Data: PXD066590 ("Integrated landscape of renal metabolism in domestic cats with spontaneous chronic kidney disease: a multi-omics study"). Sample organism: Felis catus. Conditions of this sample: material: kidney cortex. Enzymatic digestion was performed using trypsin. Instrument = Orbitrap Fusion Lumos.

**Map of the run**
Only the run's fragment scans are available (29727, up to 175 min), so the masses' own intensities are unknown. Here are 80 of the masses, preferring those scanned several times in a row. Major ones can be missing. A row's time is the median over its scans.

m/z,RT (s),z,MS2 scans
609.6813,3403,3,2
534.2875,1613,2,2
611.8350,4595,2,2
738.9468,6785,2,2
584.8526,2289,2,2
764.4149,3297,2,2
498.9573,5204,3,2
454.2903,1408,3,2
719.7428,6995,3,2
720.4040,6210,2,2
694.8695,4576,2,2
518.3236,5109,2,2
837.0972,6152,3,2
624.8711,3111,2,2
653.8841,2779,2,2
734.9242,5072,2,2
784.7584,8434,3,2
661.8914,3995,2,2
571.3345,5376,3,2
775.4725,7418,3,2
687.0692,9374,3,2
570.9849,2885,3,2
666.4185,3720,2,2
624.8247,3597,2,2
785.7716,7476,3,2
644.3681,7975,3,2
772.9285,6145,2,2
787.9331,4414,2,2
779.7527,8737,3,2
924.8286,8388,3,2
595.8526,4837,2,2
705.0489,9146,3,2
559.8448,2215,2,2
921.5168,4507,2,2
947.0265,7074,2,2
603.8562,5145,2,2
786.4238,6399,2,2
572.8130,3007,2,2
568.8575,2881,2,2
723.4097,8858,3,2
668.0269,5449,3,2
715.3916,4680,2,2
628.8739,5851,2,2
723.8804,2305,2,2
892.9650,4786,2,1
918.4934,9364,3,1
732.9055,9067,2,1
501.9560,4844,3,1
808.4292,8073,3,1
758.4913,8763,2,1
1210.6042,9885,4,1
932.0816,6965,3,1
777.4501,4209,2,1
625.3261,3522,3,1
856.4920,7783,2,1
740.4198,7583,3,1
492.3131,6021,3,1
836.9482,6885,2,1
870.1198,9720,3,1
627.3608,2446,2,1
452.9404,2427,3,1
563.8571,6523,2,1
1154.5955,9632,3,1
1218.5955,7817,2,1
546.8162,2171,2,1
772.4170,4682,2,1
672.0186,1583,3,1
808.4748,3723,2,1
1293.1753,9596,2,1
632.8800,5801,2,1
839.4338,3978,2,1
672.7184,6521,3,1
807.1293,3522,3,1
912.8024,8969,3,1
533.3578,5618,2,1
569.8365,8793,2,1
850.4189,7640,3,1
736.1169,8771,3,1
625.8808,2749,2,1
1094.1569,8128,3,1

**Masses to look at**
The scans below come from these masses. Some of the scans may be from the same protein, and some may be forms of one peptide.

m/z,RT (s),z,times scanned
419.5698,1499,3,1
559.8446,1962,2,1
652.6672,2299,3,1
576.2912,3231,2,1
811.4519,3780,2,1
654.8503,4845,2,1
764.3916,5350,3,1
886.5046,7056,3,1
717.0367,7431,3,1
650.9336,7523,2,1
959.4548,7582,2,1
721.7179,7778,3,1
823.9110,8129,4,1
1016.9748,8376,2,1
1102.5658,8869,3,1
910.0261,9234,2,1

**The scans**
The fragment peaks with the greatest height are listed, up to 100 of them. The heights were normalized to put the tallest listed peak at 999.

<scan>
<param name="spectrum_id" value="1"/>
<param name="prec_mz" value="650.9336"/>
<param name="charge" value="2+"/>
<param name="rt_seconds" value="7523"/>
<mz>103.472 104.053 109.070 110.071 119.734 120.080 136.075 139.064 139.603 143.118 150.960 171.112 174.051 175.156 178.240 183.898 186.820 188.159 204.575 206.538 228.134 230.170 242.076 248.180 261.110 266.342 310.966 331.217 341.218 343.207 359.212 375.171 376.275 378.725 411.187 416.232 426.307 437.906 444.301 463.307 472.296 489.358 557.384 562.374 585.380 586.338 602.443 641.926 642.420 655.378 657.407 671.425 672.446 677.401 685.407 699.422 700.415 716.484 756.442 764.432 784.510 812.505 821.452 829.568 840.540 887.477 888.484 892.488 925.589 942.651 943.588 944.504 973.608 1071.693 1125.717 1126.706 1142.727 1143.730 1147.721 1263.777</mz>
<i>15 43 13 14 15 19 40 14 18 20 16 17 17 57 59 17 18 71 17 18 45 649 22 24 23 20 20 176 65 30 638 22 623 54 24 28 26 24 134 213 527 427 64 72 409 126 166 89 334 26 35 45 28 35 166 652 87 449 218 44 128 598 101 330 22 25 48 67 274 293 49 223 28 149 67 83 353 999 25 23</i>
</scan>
Likeliest peptide: (+229.16)-ELLNIIK(+229.16) 95%
Fragment annotation:
y1 376.275
y2 489.358
y3 602.443
y4 716.484
y5 829.568
y6 942.651
b1 359.212
b2 472.296
b3 585.380
b4 699.422
b5 812.505
b6 925.589
a1 331.217
a2 444.301
a3 557.384
a4 671.425
a5 784.510
parent-H2O++ 641.926
parent-NH3++ 642.420
int. LN 228.134
int. LLN 341.218
whole tag 230.170

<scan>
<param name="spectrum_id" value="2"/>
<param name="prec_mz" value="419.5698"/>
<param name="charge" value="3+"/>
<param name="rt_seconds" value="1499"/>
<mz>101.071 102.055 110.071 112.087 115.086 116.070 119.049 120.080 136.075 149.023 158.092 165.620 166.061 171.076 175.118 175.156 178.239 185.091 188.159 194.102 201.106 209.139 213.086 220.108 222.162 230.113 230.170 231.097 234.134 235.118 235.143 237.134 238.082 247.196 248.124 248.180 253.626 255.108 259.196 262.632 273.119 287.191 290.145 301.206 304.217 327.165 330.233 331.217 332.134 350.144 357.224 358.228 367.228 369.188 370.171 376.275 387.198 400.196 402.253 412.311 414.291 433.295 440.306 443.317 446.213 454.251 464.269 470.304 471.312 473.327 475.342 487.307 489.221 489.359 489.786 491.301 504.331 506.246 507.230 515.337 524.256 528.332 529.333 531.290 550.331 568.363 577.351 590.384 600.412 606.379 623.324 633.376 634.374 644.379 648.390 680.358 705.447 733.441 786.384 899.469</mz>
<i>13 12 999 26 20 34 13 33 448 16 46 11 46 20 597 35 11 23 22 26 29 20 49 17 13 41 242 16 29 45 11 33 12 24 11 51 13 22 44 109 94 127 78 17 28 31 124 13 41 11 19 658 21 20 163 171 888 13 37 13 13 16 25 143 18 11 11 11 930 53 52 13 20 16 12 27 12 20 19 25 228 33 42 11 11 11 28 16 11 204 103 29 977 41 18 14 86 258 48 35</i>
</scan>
Likeliest peptide: (+229.16)-QLYVHPDR 99%
Fragment annotation:
y1 175.118
y2 290.145
y3 387.198
y3++ 194.102
y4 524.256
y4++ 262.632
y5 623.324
y6 786.384
y7 899.469
b1 358.228
b2 471.312
b3 634.374
b4 733.441
y1-NH3 158.092
y2-NH3 273.119
y3-H2O 369.188
y3-NH3 370.171
y4-H2O 506.246
y4-NH3 507.230
y4-H2O++ 253.626
a1 330.233
a2 443.317
a3 606.379
a4 705.447
int. PD-CO 185.091
int. VH-CO 209.139
int. PD 213.086
int. HP 235.118
int. VH 237.134
int. HPD 350.144
int. YVH 400.196
imm(Q) 101.071
imm(H) 110.071
imm(R-NH3) 112.087
imm(Y) 136.075
whole tag 230.170

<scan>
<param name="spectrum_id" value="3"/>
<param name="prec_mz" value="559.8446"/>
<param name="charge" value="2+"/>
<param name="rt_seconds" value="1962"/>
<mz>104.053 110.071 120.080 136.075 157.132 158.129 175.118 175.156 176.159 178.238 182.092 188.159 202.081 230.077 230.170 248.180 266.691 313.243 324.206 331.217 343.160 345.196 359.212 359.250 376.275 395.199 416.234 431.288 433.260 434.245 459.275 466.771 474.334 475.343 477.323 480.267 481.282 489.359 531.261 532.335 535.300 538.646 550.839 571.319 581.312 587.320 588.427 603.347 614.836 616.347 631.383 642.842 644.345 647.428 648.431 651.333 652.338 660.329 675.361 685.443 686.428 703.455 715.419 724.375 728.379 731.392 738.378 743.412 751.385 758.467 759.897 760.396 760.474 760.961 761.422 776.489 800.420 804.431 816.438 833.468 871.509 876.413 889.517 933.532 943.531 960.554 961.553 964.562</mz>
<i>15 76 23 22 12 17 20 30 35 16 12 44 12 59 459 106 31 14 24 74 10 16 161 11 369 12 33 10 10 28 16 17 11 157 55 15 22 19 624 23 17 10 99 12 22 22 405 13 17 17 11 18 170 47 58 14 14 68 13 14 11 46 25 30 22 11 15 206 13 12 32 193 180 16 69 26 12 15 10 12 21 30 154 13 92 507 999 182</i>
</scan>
Likeliest peptide: not identified

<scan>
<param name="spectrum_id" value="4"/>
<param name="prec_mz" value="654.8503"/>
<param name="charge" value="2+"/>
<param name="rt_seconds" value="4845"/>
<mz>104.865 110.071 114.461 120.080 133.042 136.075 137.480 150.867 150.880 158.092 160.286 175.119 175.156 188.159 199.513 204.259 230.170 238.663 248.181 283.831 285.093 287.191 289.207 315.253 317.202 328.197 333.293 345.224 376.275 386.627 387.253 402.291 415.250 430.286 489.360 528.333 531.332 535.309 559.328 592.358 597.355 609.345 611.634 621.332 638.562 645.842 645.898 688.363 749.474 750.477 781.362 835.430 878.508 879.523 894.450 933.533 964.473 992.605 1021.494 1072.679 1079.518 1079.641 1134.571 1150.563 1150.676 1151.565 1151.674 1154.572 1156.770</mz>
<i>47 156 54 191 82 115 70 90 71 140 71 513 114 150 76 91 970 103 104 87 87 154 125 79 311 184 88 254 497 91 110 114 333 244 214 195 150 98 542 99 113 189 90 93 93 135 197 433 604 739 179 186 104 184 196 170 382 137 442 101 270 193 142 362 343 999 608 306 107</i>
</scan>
Likeliest peptide: (+229.16)-GQLC(+57.02)FEGLR 99%
Fragment annotation:
y1 175.119
y3 345.224
y5 621.332
y6 781.362
y7 894.450
b1 287.191
b2 415.250
b3 528.333
b4 688.363
b5 835.430
b6 964.473
b7 1021.494
b8 1134.571
y1-NH3 158.092
y3-NH3 328.197
a2 387.253
parent-H2O++ 645.842
imm(F) 120.080
imm(C(cam)) 133.042
whole tag 230.170

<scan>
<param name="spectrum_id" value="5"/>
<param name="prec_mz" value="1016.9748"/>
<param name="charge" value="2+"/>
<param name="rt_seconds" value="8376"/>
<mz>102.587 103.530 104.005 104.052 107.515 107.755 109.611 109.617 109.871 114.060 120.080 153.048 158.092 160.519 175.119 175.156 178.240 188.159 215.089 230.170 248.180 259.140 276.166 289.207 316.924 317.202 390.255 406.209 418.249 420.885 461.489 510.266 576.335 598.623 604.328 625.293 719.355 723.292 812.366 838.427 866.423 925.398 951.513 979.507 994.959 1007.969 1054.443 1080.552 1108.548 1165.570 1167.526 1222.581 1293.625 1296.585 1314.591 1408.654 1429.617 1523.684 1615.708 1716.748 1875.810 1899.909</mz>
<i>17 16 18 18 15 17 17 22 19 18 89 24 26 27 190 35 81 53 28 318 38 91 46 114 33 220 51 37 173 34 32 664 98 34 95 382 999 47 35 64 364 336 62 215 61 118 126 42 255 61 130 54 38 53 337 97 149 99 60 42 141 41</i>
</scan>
Likeliest peptide: (+229.16)-STWDFIEGGADDSFTR 99%
Fragment annotation:
y1 175.119
y2 276.166
y4 510.266
y5 625.293
y9 925.398
y10 1054.443
y11 1167.526
y12 1314.591
y13 1429.617
y14 1615.708
y15 1716.748
b1 317.202
b2 418.249
b3 604.328
b4 719.355
b5 866.423
b6 979.507
b7 1108.548
b8 1165.570
b9 1222.581
b10 1293.625
b11 1408.654
b12 1523.684
y1-NH3 158.092
y2-NH3 259.140
y3-NH3 406.209
y6-NH3 723.292
y12-H2O 1296.585
a1 289.207
a2 390.255
a3 576.335
a5 838.427
a6 951.513
a7 1080.552
parent-H2O++ 1007.969
imm(F) 120.080
whole tag 230.170

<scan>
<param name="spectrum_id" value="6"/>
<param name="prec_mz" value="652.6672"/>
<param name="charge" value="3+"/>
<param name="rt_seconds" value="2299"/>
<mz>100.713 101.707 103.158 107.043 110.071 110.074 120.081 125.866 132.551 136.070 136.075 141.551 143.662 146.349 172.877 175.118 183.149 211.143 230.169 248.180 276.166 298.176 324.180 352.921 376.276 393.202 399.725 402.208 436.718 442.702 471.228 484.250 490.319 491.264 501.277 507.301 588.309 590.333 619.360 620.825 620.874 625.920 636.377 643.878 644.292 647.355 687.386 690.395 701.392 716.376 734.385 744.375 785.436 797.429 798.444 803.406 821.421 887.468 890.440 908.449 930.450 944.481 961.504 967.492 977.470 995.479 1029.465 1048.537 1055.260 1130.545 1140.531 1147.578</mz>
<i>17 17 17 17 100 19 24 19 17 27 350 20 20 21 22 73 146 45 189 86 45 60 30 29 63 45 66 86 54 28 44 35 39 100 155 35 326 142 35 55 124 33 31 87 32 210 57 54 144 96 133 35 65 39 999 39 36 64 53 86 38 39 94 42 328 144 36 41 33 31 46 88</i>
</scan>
Likeliest peptide: (+229.16)-SSSVGSSSSYPISPAASR 99%
Fragment annotation:
y1 175.118
y5 501.277
y6 588.309
y7 701.392
y8 798.444
y8++ 399.725
y9 961.504
y10 1048.537
b3 491.264
b4 590.333
b5 647.355
b6 734.385
b7 821.421
b8 908.449
b9 995.479
y5-NH3 484.250
y9-NH3 944.481
b6-H2O 716.376
b7-H2O 803.406
b8-H2O 890.440
b9-H2O 977.470
b10-H2O 1140.531
a5 619.360
a9 967.492
int. PI-CO 183.149
int. PI 211.143
int. PIS 298.176
imm(Y) 136.075
whole tag 230.169

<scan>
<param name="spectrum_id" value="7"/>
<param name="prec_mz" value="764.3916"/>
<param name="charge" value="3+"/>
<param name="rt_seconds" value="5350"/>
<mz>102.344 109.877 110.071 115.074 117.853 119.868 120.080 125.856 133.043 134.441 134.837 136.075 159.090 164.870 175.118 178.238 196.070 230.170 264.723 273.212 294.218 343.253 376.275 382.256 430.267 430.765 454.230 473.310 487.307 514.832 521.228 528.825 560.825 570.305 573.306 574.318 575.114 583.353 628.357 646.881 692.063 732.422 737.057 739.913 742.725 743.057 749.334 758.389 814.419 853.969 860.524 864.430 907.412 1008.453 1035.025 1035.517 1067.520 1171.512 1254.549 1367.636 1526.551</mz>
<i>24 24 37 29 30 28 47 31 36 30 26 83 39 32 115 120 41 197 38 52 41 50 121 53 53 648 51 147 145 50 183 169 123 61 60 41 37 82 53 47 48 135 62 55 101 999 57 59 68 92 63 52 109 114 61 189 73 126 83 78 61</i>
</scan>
Likeliest peptide: (+229.16)-K(+229.16)GTDIM(+15.99)YTGTLDC(+57.02)WR 99%
Fragment annotation:
y1 175.118
y3 521.228
y5 749.334
y7 907.412
y8 1008.453
y9 1171.512
b1++ 294.218
b4 860.524
b4++ 430.765
b5++ 487.307
b6++ 560.825
y10-CH4SO 1254.549
y11-CH4SO 1367.636
parent-CH4SO+++ 743.057
parent-H2O+++ 758.389
imm(C(cam)) 133.043
imm(Y) 136.075
imm(W) 159.090
whole tag 230.170

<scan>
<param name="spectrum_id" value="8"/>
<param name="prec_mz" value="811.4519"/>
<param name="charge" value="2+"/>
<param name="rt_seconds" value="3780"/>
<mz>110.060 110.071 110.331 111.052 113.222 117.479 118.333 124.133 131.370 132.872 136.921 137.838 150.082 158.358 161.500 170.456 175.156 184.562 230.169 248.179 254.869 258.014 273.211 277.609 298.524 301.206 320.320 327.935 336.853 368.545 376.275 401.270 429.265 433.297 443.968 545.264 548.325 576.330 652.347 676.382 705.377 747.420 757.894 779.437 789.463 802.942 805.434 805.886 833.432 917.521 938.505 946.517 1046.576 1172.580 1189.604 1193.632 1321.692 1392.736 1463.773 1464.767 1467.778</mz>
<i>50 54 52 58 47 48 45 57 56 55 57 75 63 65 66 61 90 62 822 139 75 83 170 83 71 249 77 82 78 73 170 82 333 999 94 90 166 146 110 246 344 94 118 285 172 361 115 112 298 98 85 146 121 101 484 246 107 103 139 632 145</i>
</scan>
Likeliest peptide: (+229.16)-AQFEQLQDGK(+229.16) 99%
Fragment annotation:
y1 376.275
y2 433.297
y3 548.325
y4 676.382
y5 789.463
y6 917.521
y8 1193.632
y9 1321.692
b1 301.206
b2 429.265
b3 576.330
b4 705.377
b5 833.432
b6 946.517
b8 1189.604
y9-H2O++ 652.347
b8-NH3 1172.580
a1 273.211
a2 401.270
a5 805.434
parent-NH3++ 802.942
whole tag 230.169

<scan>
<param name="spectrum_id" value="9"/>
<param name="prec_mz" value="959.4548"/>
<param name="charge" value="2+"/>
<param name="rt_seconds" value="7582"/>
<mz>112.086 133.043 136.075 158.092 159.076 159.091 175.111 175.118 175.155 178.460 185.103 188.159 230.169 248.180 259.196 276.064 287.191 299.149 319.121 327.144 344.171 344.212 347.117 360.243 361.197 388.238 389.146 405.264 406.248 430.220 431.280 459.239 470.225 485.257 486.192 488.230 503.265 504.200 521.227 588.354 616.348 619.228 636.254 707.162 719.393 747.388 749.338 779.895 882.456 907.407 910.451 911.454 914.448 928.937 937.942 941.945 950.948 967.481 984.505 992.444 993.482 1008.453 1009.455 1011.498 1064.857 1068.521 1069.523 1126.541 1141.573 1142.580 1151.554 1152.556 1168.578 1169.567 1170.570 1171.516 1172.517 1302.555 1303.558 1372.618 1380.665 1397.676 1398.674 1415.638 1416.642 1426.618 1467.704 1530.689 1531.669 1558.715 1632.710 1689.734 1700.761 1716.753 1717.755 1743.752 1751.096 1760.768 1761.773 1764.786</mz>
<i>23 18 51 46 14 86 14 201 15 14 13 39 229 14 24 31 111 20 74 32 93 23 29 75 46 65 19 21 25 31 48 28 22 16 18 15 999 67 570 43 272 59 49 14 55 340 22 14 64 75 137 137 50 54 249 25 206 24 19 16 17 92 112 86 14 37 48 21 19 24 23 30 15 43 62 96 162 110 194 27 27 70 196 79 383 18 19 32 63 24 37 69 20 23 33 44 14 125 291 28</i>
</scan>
Relative to scan 7, this peptide measures about 373.26 Da lighter. The peaks in common include that scan's y1, y3, y5, y7, y8 and y9.
Likeliest peptide: (+229.16)-GTDIMYTGTLDC(+57.02)WR 99%
Fragment annotation:
y1 175.118
y2 361.197
y3 521.227
y4 636.254
y5 749.338
y7 907.407
y8 1008.453
y9 1171.516
y10 1302.555
y11 1415.638
b1 287.191
b2 388.238
b3 503.265
b4 616.348
b5 747.388
b6 910.451
b7 1011.498
b8 1068.521
b9 1169.567
b11 1397.676
y1-NH3 158.092
y2-NH3 344.171
y3-NH3 504.200
y4-NH3 619.228
b3-H2O 485.257
b7-H2O 993.482
b9-H2O 1151.554
a1 259.196
a2 360.243
a4 588.354
a5 719.393
a6 882.456
a9 1141.573
parent-NH3++ 950.948
int. TG 159.076
int. DC(+57.02) 276.064
int. C(+57.02)W-CO 319.121
int. C(+57.02)W 347.117
int. LDC(+57.02) 389.146
imm(R-NH3) 112.086
imm(C(cam)) 133.043
imm(Y) 136.075
imm(W) 159.091
whole tag 230.169
b6 13C 911.454
y8 13C 1009.455
b8 13C 1069.523
a9 13C 1142.580
b9-H2O 13C 1152.556

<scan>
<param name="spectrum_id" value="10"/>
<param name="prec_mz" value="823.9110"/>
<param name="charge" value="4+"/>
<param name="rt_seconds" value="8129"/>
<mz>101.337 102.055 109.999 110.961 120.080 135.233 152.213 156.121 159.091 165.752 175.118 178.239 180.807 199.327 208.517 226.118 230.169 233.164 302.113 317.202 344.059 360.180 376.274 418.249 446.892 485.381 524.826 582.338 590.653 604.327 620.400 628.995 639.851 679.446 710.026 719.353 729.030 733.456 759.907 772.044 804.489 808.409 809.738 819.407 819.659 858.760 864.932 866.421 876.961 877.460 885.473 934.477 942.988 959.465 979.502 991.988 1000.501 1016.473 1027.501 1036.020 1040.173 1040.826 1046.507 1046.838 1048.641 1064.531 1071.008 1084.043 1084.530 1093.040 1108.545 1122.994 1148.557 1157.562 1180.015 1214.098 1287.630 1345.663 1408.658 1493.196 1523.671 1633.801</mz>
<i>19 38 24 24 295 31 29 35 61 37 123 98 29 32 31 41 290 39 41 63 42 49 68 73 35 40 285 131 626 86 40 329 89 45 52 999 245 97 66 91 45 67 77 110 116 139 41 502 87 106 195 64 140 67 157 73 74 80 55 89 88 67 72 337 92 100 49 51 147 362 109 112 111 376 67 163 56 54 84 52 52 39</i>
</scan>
Against scan 5, the neutral mass is about 1259.68 Da heavier. Recurring here: scan 5's b3, b4, b5, b6, b7, b11, b12 and y1.
Likeliest peptide: (+229.16)-STWDFIEGGADDSFTRDDNIAAFK(+229.16)R 99%
Fragment annotation:
y1 175.118
y3 679.446
y7 1048.641
y7++ 524.826
y8++ 582.338
y9++ 639.851
y13++ 885.473
y13+++ 590.653
y14++ 942.988
y14+++ 628.995
y15++ 1000.501
y16++ 1036.020
y17++ 1064.531
y17+++ 710.026
y18++ 1093.040
y18+++ 729.030
y19++ 1157.562
y19+++ 772.044
y20++ 1214.098
y20+++ 809.738
y21++ 1287.630
y21+++ 858.760
b1 317.202
b2 418.249
b3 604.327
b4 719.353
b5 866.421
b6 979.502
b7 1108.545
b11 1408.658
b12 1523.671
b18++ 1122.994
b19++ 1180.015
b24+++ 1040.173
y4-NH3 733.456
y5-NH3 804.489
y11-NH3++ 759.907
y13-NH3++ 876.961
y14-NH3++ 934.477
y15-NH3++ 991.988
y16-NH3++ 1027.501
y18-H2O++ 1084.043
y18-NH3++ 1084.530
y19-H2O++ 1148.557
parent-H2O++++ 819.407
parent-NH3++++ 819.659
int. WD 302.113
imm(E) 102.055
imm(F) 120.080
imm(W) 159.091
whole tag 230.169
y13-NH3++ 13C 877.460

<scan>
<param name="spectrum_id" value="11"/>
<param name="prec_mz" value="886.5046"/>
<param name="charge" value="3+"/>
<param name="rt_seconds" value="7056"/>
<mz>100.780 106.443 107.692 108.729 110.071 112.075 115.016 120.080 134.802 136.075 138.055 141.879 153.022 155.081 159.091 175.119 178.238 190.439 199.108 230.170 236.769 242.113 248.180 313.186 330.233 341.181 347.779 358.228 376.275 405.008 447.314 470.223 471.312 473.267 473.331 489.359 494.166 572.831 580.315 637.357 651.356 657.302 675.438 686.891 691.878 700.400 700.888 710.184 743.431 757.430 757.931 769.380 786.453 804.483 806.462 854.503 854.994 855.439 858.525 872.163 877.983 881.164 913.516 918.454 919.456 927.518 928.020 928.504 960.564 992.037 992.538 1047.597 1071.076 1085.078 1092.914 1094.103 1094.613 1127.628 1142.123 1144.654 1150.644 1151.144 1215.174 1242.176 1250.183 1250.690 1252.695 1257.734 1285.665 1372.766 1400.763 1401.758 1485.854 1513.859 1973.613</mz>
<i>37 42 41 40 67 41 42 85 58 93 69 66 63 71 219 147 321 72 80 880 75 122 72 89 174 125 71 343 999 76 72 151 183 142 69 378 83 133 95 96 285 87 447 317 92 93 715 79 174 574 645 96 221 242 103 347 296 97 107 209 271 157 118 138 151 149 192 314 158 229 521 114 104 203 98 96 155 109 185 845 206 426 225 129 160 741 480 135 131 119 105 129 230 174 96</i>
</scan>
Likeliest peptide: (+229.16)-QLSSSGRPTASVIPSGVEWIK(+229.16) 99%
Fragment annotation:
y1 376.275
y2 489.359
y3 675.438
y4 804.483
y6 960.564
y7 1047.597
y8 1144.654
y8++ 572.831
y9 1257.734
y19++ 1094.103
y20++ 1150.644
b1 358.228
b2 471.312
b7++ 473.267
b11++ 651.356
b12 1400.763
b12++ 700.888
b13 1513.859
b13++ 757.430
b16++ 877.983
b17++ 927.518
b18++ 992.037
b19++ 1085.078
y8-NH3 1127.628
y20-NH3++ 1142.123
b7-NH3 928.504
b12-H2O++ 691.878
a1 330.233
a12 1372.766
a13 1485.854
int. PT 199.108
int. PSG 242.113
int. PSGV 341.181
int. PSGVE 470.223
imm(W) 159.091
whole tag 230.170
b13++ 13C 757.931
b17++ 13C 928.020
b18++ 13C 992.538
y19++ 13C 1094.613
y20++ 13C 1151.144
b12 13C 1401.758

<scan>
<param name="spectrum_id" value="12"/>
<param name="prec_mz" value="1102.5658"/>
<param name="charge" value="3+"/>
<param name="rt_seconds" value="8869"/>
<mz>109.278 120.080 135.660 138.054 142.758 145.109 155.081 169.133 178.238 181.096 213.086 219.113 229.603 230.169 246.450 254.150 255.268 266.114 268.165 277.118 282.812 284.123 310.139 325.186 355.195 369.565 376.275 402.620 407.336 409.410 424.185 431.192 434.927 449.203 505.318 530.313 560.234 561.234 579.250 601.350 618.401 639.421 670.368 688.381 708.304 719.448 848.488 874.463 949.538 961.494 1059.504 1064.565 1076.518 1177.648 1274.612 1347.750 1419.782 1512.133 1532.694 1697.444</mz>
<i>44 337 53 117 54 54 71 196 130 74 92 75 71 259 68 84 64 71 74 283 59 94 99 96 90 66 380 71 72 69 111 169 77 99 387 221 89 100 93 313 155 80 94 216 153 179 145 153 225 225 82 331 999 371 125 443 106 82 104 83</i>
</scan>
Likeliest peptide: (+229.16)-TQAASWSDPTEETGPVAGILDTETLEK(+229.16) with an M+1 precursor 99%
Fragment annotation:
y1 376.275
y2 505.318
y3 618.401
y4 719.448
y5 848.488
y6 949.538
y7 1064.565
y8 1177.648
y10 1347.750
b3 530.313
b4 601.350
b5 688.381
b6 874.463
b7 961.494
b8 1076.518
b10 1274.612
b12 1532.694
b5-H2O 670.368
int. GP 155.081
int. DP 213.086
int. GPV 254.150
int. PVA 268.165
int. GPVA 325.186
int. TGPV 355.195
whole tag 230.169

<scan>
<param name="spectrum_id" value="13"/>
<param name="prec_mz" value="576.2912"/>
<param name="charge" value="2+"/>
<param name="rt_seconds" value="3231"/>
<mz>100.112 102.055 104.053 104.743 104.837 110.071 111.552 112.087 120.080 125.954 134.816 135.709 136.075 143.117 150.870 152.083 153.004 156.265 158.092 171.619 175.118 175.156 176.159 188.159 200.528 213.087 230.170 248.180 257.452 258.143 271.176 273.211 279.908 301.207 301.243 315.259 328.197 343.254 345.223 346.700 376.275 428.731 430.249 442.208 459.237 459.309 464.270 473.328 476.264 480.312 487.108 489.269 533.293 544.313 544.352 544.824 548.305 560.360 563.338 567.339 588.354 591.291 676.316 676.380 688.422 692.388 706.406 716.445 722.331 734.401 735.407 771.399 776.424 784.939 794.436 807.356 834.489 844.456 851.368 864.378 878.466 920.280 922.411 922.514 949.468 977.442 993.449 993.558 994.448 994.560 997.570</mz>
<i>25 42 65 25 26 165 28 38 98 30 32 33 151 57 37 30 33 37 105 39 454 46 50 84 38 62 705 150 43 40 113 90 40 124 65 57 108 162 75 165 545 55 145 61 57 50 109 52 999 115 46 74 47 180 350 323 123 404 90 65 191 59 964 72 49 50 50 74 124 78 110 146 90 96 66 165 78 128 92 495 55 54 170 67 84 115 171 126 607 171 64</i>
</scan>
Likeliest peptide: (+229.16)-AEMDMGLR 99%
Fragment annotation:
y1 175.118
y3 345.223
y4 476.264
y5 591.291
y6 722.331
y7 851.368
b1 301.207
b2 430.249
b4 676.316
b5 807.356
b6 864.378
y1-NH3 158.092
y2-NH3 271.176
y3-NH3 328.197
y4-NH3 459.237
a1 273.211
a3 533.293
imm(E) 102.055
imm(M) 104.053
imm(R-NH3) 112.087
whole tag 230.170

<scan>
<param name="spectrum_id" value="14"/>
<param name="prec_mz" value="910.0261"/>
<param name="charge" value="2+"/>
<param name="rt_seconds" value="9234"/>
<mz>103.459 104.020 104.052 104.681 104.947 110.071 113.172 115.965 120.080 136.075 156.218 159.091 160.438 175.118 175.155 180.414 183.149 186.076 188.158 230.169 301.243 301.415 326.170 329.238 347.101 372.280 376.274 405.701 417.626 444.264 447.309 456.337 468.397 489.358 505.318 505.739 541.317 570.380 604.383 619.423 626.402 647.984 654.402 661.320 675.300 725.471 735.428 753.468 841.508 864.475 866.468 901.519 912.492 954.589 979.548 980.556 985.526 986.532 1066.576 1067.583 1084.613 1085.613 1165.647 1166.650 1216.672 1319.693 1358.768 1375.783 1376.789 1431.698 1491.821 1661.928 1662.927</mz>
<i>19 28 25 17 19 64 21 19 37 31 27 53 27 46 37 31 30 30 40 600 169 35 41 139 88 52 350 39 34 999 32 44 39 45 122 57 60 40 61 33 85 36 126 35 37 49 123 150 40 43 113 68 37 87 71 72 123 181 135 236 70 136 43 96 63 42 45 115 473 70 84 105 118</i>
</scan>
Likeliest peptide: (+229.16)-VDPLVSLMMVEK(+229.16) 99%
Fragment annotation:
y1 376.274
y2 505.318
y3 604.383
y4 735.428
y5 866.468
y6 979.548
y7 1066.576
y8 1165.647
y10 1375.783
b1 329.238
b2 444.264
b3 541.317
b4 654.402
b5 753.468
y10-NH3 1358.768
a1 301.243
a4 626.402
a5 725.471
parent-NH3++ 901.519
int. DPL 326.170
imm(M) 104.052
whole tag 230.169
y6 13C 980.556

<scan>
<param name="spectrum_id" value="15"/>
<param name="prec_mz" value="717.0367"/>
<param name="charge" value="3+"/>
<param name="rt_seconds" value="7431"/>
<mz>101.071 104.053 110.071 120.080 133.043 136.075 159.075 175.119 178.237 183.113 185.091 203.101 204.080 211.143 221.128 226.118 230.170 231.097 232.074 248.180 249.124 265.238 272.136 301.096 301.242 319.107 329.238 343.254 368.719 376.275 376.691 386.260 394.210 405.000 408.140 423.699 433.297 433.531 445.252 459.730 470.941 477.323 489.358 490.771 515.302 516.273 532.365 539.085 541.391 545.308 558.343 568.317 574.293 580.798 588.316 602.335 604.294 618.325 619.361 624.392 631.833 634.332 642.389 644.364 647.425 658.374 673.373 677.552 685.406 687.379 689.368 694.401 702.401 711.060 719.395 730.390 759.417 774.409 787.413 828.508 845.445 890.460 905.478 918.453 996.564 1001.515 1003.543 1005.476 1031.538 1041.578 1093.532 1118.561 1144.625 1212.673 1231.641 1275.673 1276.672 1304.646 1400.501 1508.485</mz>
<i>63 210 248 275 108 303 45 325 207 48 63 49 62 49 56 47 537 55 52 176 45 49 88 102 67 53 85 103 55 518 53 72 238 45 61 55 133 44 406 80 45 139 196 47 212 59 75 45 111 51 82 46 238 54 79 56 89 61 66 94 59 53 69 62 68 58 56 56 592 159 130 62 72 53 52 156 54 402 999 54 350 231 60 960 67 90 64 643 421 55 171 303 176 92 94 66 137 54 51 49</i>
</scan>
Likeliest peptide: (+229.16)-GVESQGMLLC(+57.02)ASLEGVNR 99%
Fragment annotation:
y1 175.119
y4 445.252
y5 574.293
y6 687.379
y7 774.409
y8 845.445
y9 1005.476
y10 1118.561
y11 1231.641
b2 386.260
b3 515.302
b4 602.335
b5 730.390
b6 787.413
b7 918.453
b8 1031.538
b9 1144.625
b10 1304.646
y2-NH3 272.136
a5 702.401
a6 759.417
a7 890.460
a8 1003.543
int. AS 159.075
int. C(+57.02)A-CO 204.080
int. C(+57.02)A 232.074
int. C(+57.02)AS-H2O 301.096
int. C(+57.02)AS 319.107
imm(Q) 101.071
imm(M) 104.053
imm(C(cam)) 133.043
whole tag 230.170

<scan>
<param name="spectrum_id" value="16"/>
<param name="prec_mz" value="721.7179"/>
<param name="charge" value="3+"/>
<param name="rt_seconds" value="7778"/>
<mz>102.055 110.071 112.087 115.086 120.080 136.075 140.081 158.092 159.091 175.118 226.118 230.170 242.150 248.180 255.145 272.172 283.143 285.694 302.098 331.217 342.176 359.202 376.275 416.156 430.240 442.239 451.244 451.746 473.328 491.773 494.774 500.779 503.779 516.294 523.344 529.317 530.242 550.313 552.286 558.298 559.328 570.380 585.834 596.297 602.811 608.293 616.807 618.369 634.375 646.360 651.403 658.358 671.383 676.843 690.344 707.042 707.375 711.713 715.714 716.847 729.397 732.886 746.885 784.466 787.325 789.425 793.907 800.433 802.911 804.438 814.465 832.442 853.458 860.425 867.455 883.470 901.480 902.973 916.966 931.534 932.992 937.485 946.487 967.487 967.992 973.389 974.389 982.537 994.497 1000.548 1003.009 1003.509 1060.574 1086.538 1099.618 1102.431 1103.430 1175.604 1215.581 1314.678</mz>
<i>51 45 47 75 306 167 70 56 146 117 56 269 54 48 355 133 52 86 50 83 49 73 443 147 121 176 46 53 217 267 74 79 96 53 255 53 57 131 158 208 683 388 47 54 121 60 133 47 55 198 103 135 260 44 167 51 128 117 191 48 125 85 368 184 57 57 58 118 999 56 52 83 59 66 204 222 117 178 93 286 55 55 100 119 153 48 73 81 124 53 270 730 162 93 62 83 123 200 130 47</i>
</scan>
Likeliest peptide: (+229.16)-TLDSWRDEFLIQASPR 99%
Fragment annotation:
y1 175.118
y2 272.172
y3 359.202
y4 430.240
y5 558.298
y6 671.383
y7 784.466
y8 931.534
y9 1060.574
y10 1175.604
y13++ 802.911
y14++ 860.425
y15++ 916.966
b1 331.217
b3 559.328
b4 646.360
b5 832.442
b6++ 494.774
b7++ 552.286
b8++ 616.807
b9++ 690.344
b10++ 746.885
b12++ 867.455
b13++ 902.973
b14++ 946.487
y1-NH3 158.092
y2-NH3 255.145
y3-NH3 342.176
y11-NH3 1314.678
y13-H2O++ 793.907
b7-NH3 1086.538
b8-NH3 1215.581
b8-NH3++ 608.293
b14-H2O++ 937.485
a4 618.369
a5 804.438
parent-H2O+++ 715.714
int. IQ 242.150
imm(E) 102.055
imm(R-NH3) 112.087
imm(F) 120.080
imm(W) 159.091
whole tag 230.170

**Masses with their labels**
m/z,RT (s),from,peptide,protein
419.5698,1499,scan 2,(+229.16)-QLYVHPDR,HAO2
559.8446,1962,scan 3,not assigned,-
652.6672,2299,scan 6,(+229.16)-SSSVGSSSSYPISPAASR,PYGM
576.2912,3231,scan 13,(+229.16)-AEMDMGLR,HK1
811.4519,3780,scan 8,(+229.16)-AQFEQLQDGK(+229.16),PYGM
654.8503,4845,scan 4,(+229.16)-GQLC(+57.02)FEGLR,PYGM
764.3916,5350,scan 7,(+229.16)-K(+229.16)GTDIM(+15.99)YTGTLDC(+57.02)WR,SLC25A4
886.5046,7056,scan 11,(+229.16)-QLSSSGRPTASVIPSGVEWIK(+229.16),CBLIF
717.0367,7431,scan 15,(+229.16)-GVESQGMLLC(+57.02)ASLEGVNR,YARS1
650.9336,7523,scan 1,(+229.16)-ELLNIIK(+229.16),HAO2
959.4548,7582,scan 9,(+229.16)-GTDIMYTGTLDC(+57.02)WR,SLC25A4
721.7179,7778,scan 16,(+229.16)-TLDSWRDEFLIQASPR,RAB7A
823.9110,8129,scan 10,(+229.16)-STWDFIEGGADDSFTRDDNIAAFK(+229.16)R,HAO2
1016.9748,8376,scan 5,(+229.16)-STWDFIEGGADDSFTR,HAO2
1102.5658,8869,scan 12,(+229.16)-TQAASWSDPTEETGPVAGILDTETLEK(+229.16) with an M+1 precursor,PYGM
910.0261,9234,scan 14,(+229.16)-VDPLVSLMMVEK(+229.16),PSMC5

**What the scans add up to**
- Scans 1, 2, 5 and 10: 4 peptides of FMN hydroxy acid dehydrogenase domain-containing protein (HAO2, A0ABI8A0C7). These scans cover residues 43-67, 151-158 and 342-348 of its 376 residues.
- Scans 4, 6, 8 and 12: 4 peptides of Plectin (PYGM, A0ABI7VWS5). These scans cover residues 3011-3019, 3367-3376 and 4288-4332 of its 4588 residues.
- Scans 7 and 9: 2 peptides of ADP/ATP translocase (SLC25A4, A0ABI7VVB8). These scans cover residues 245-259 of its 305 residues.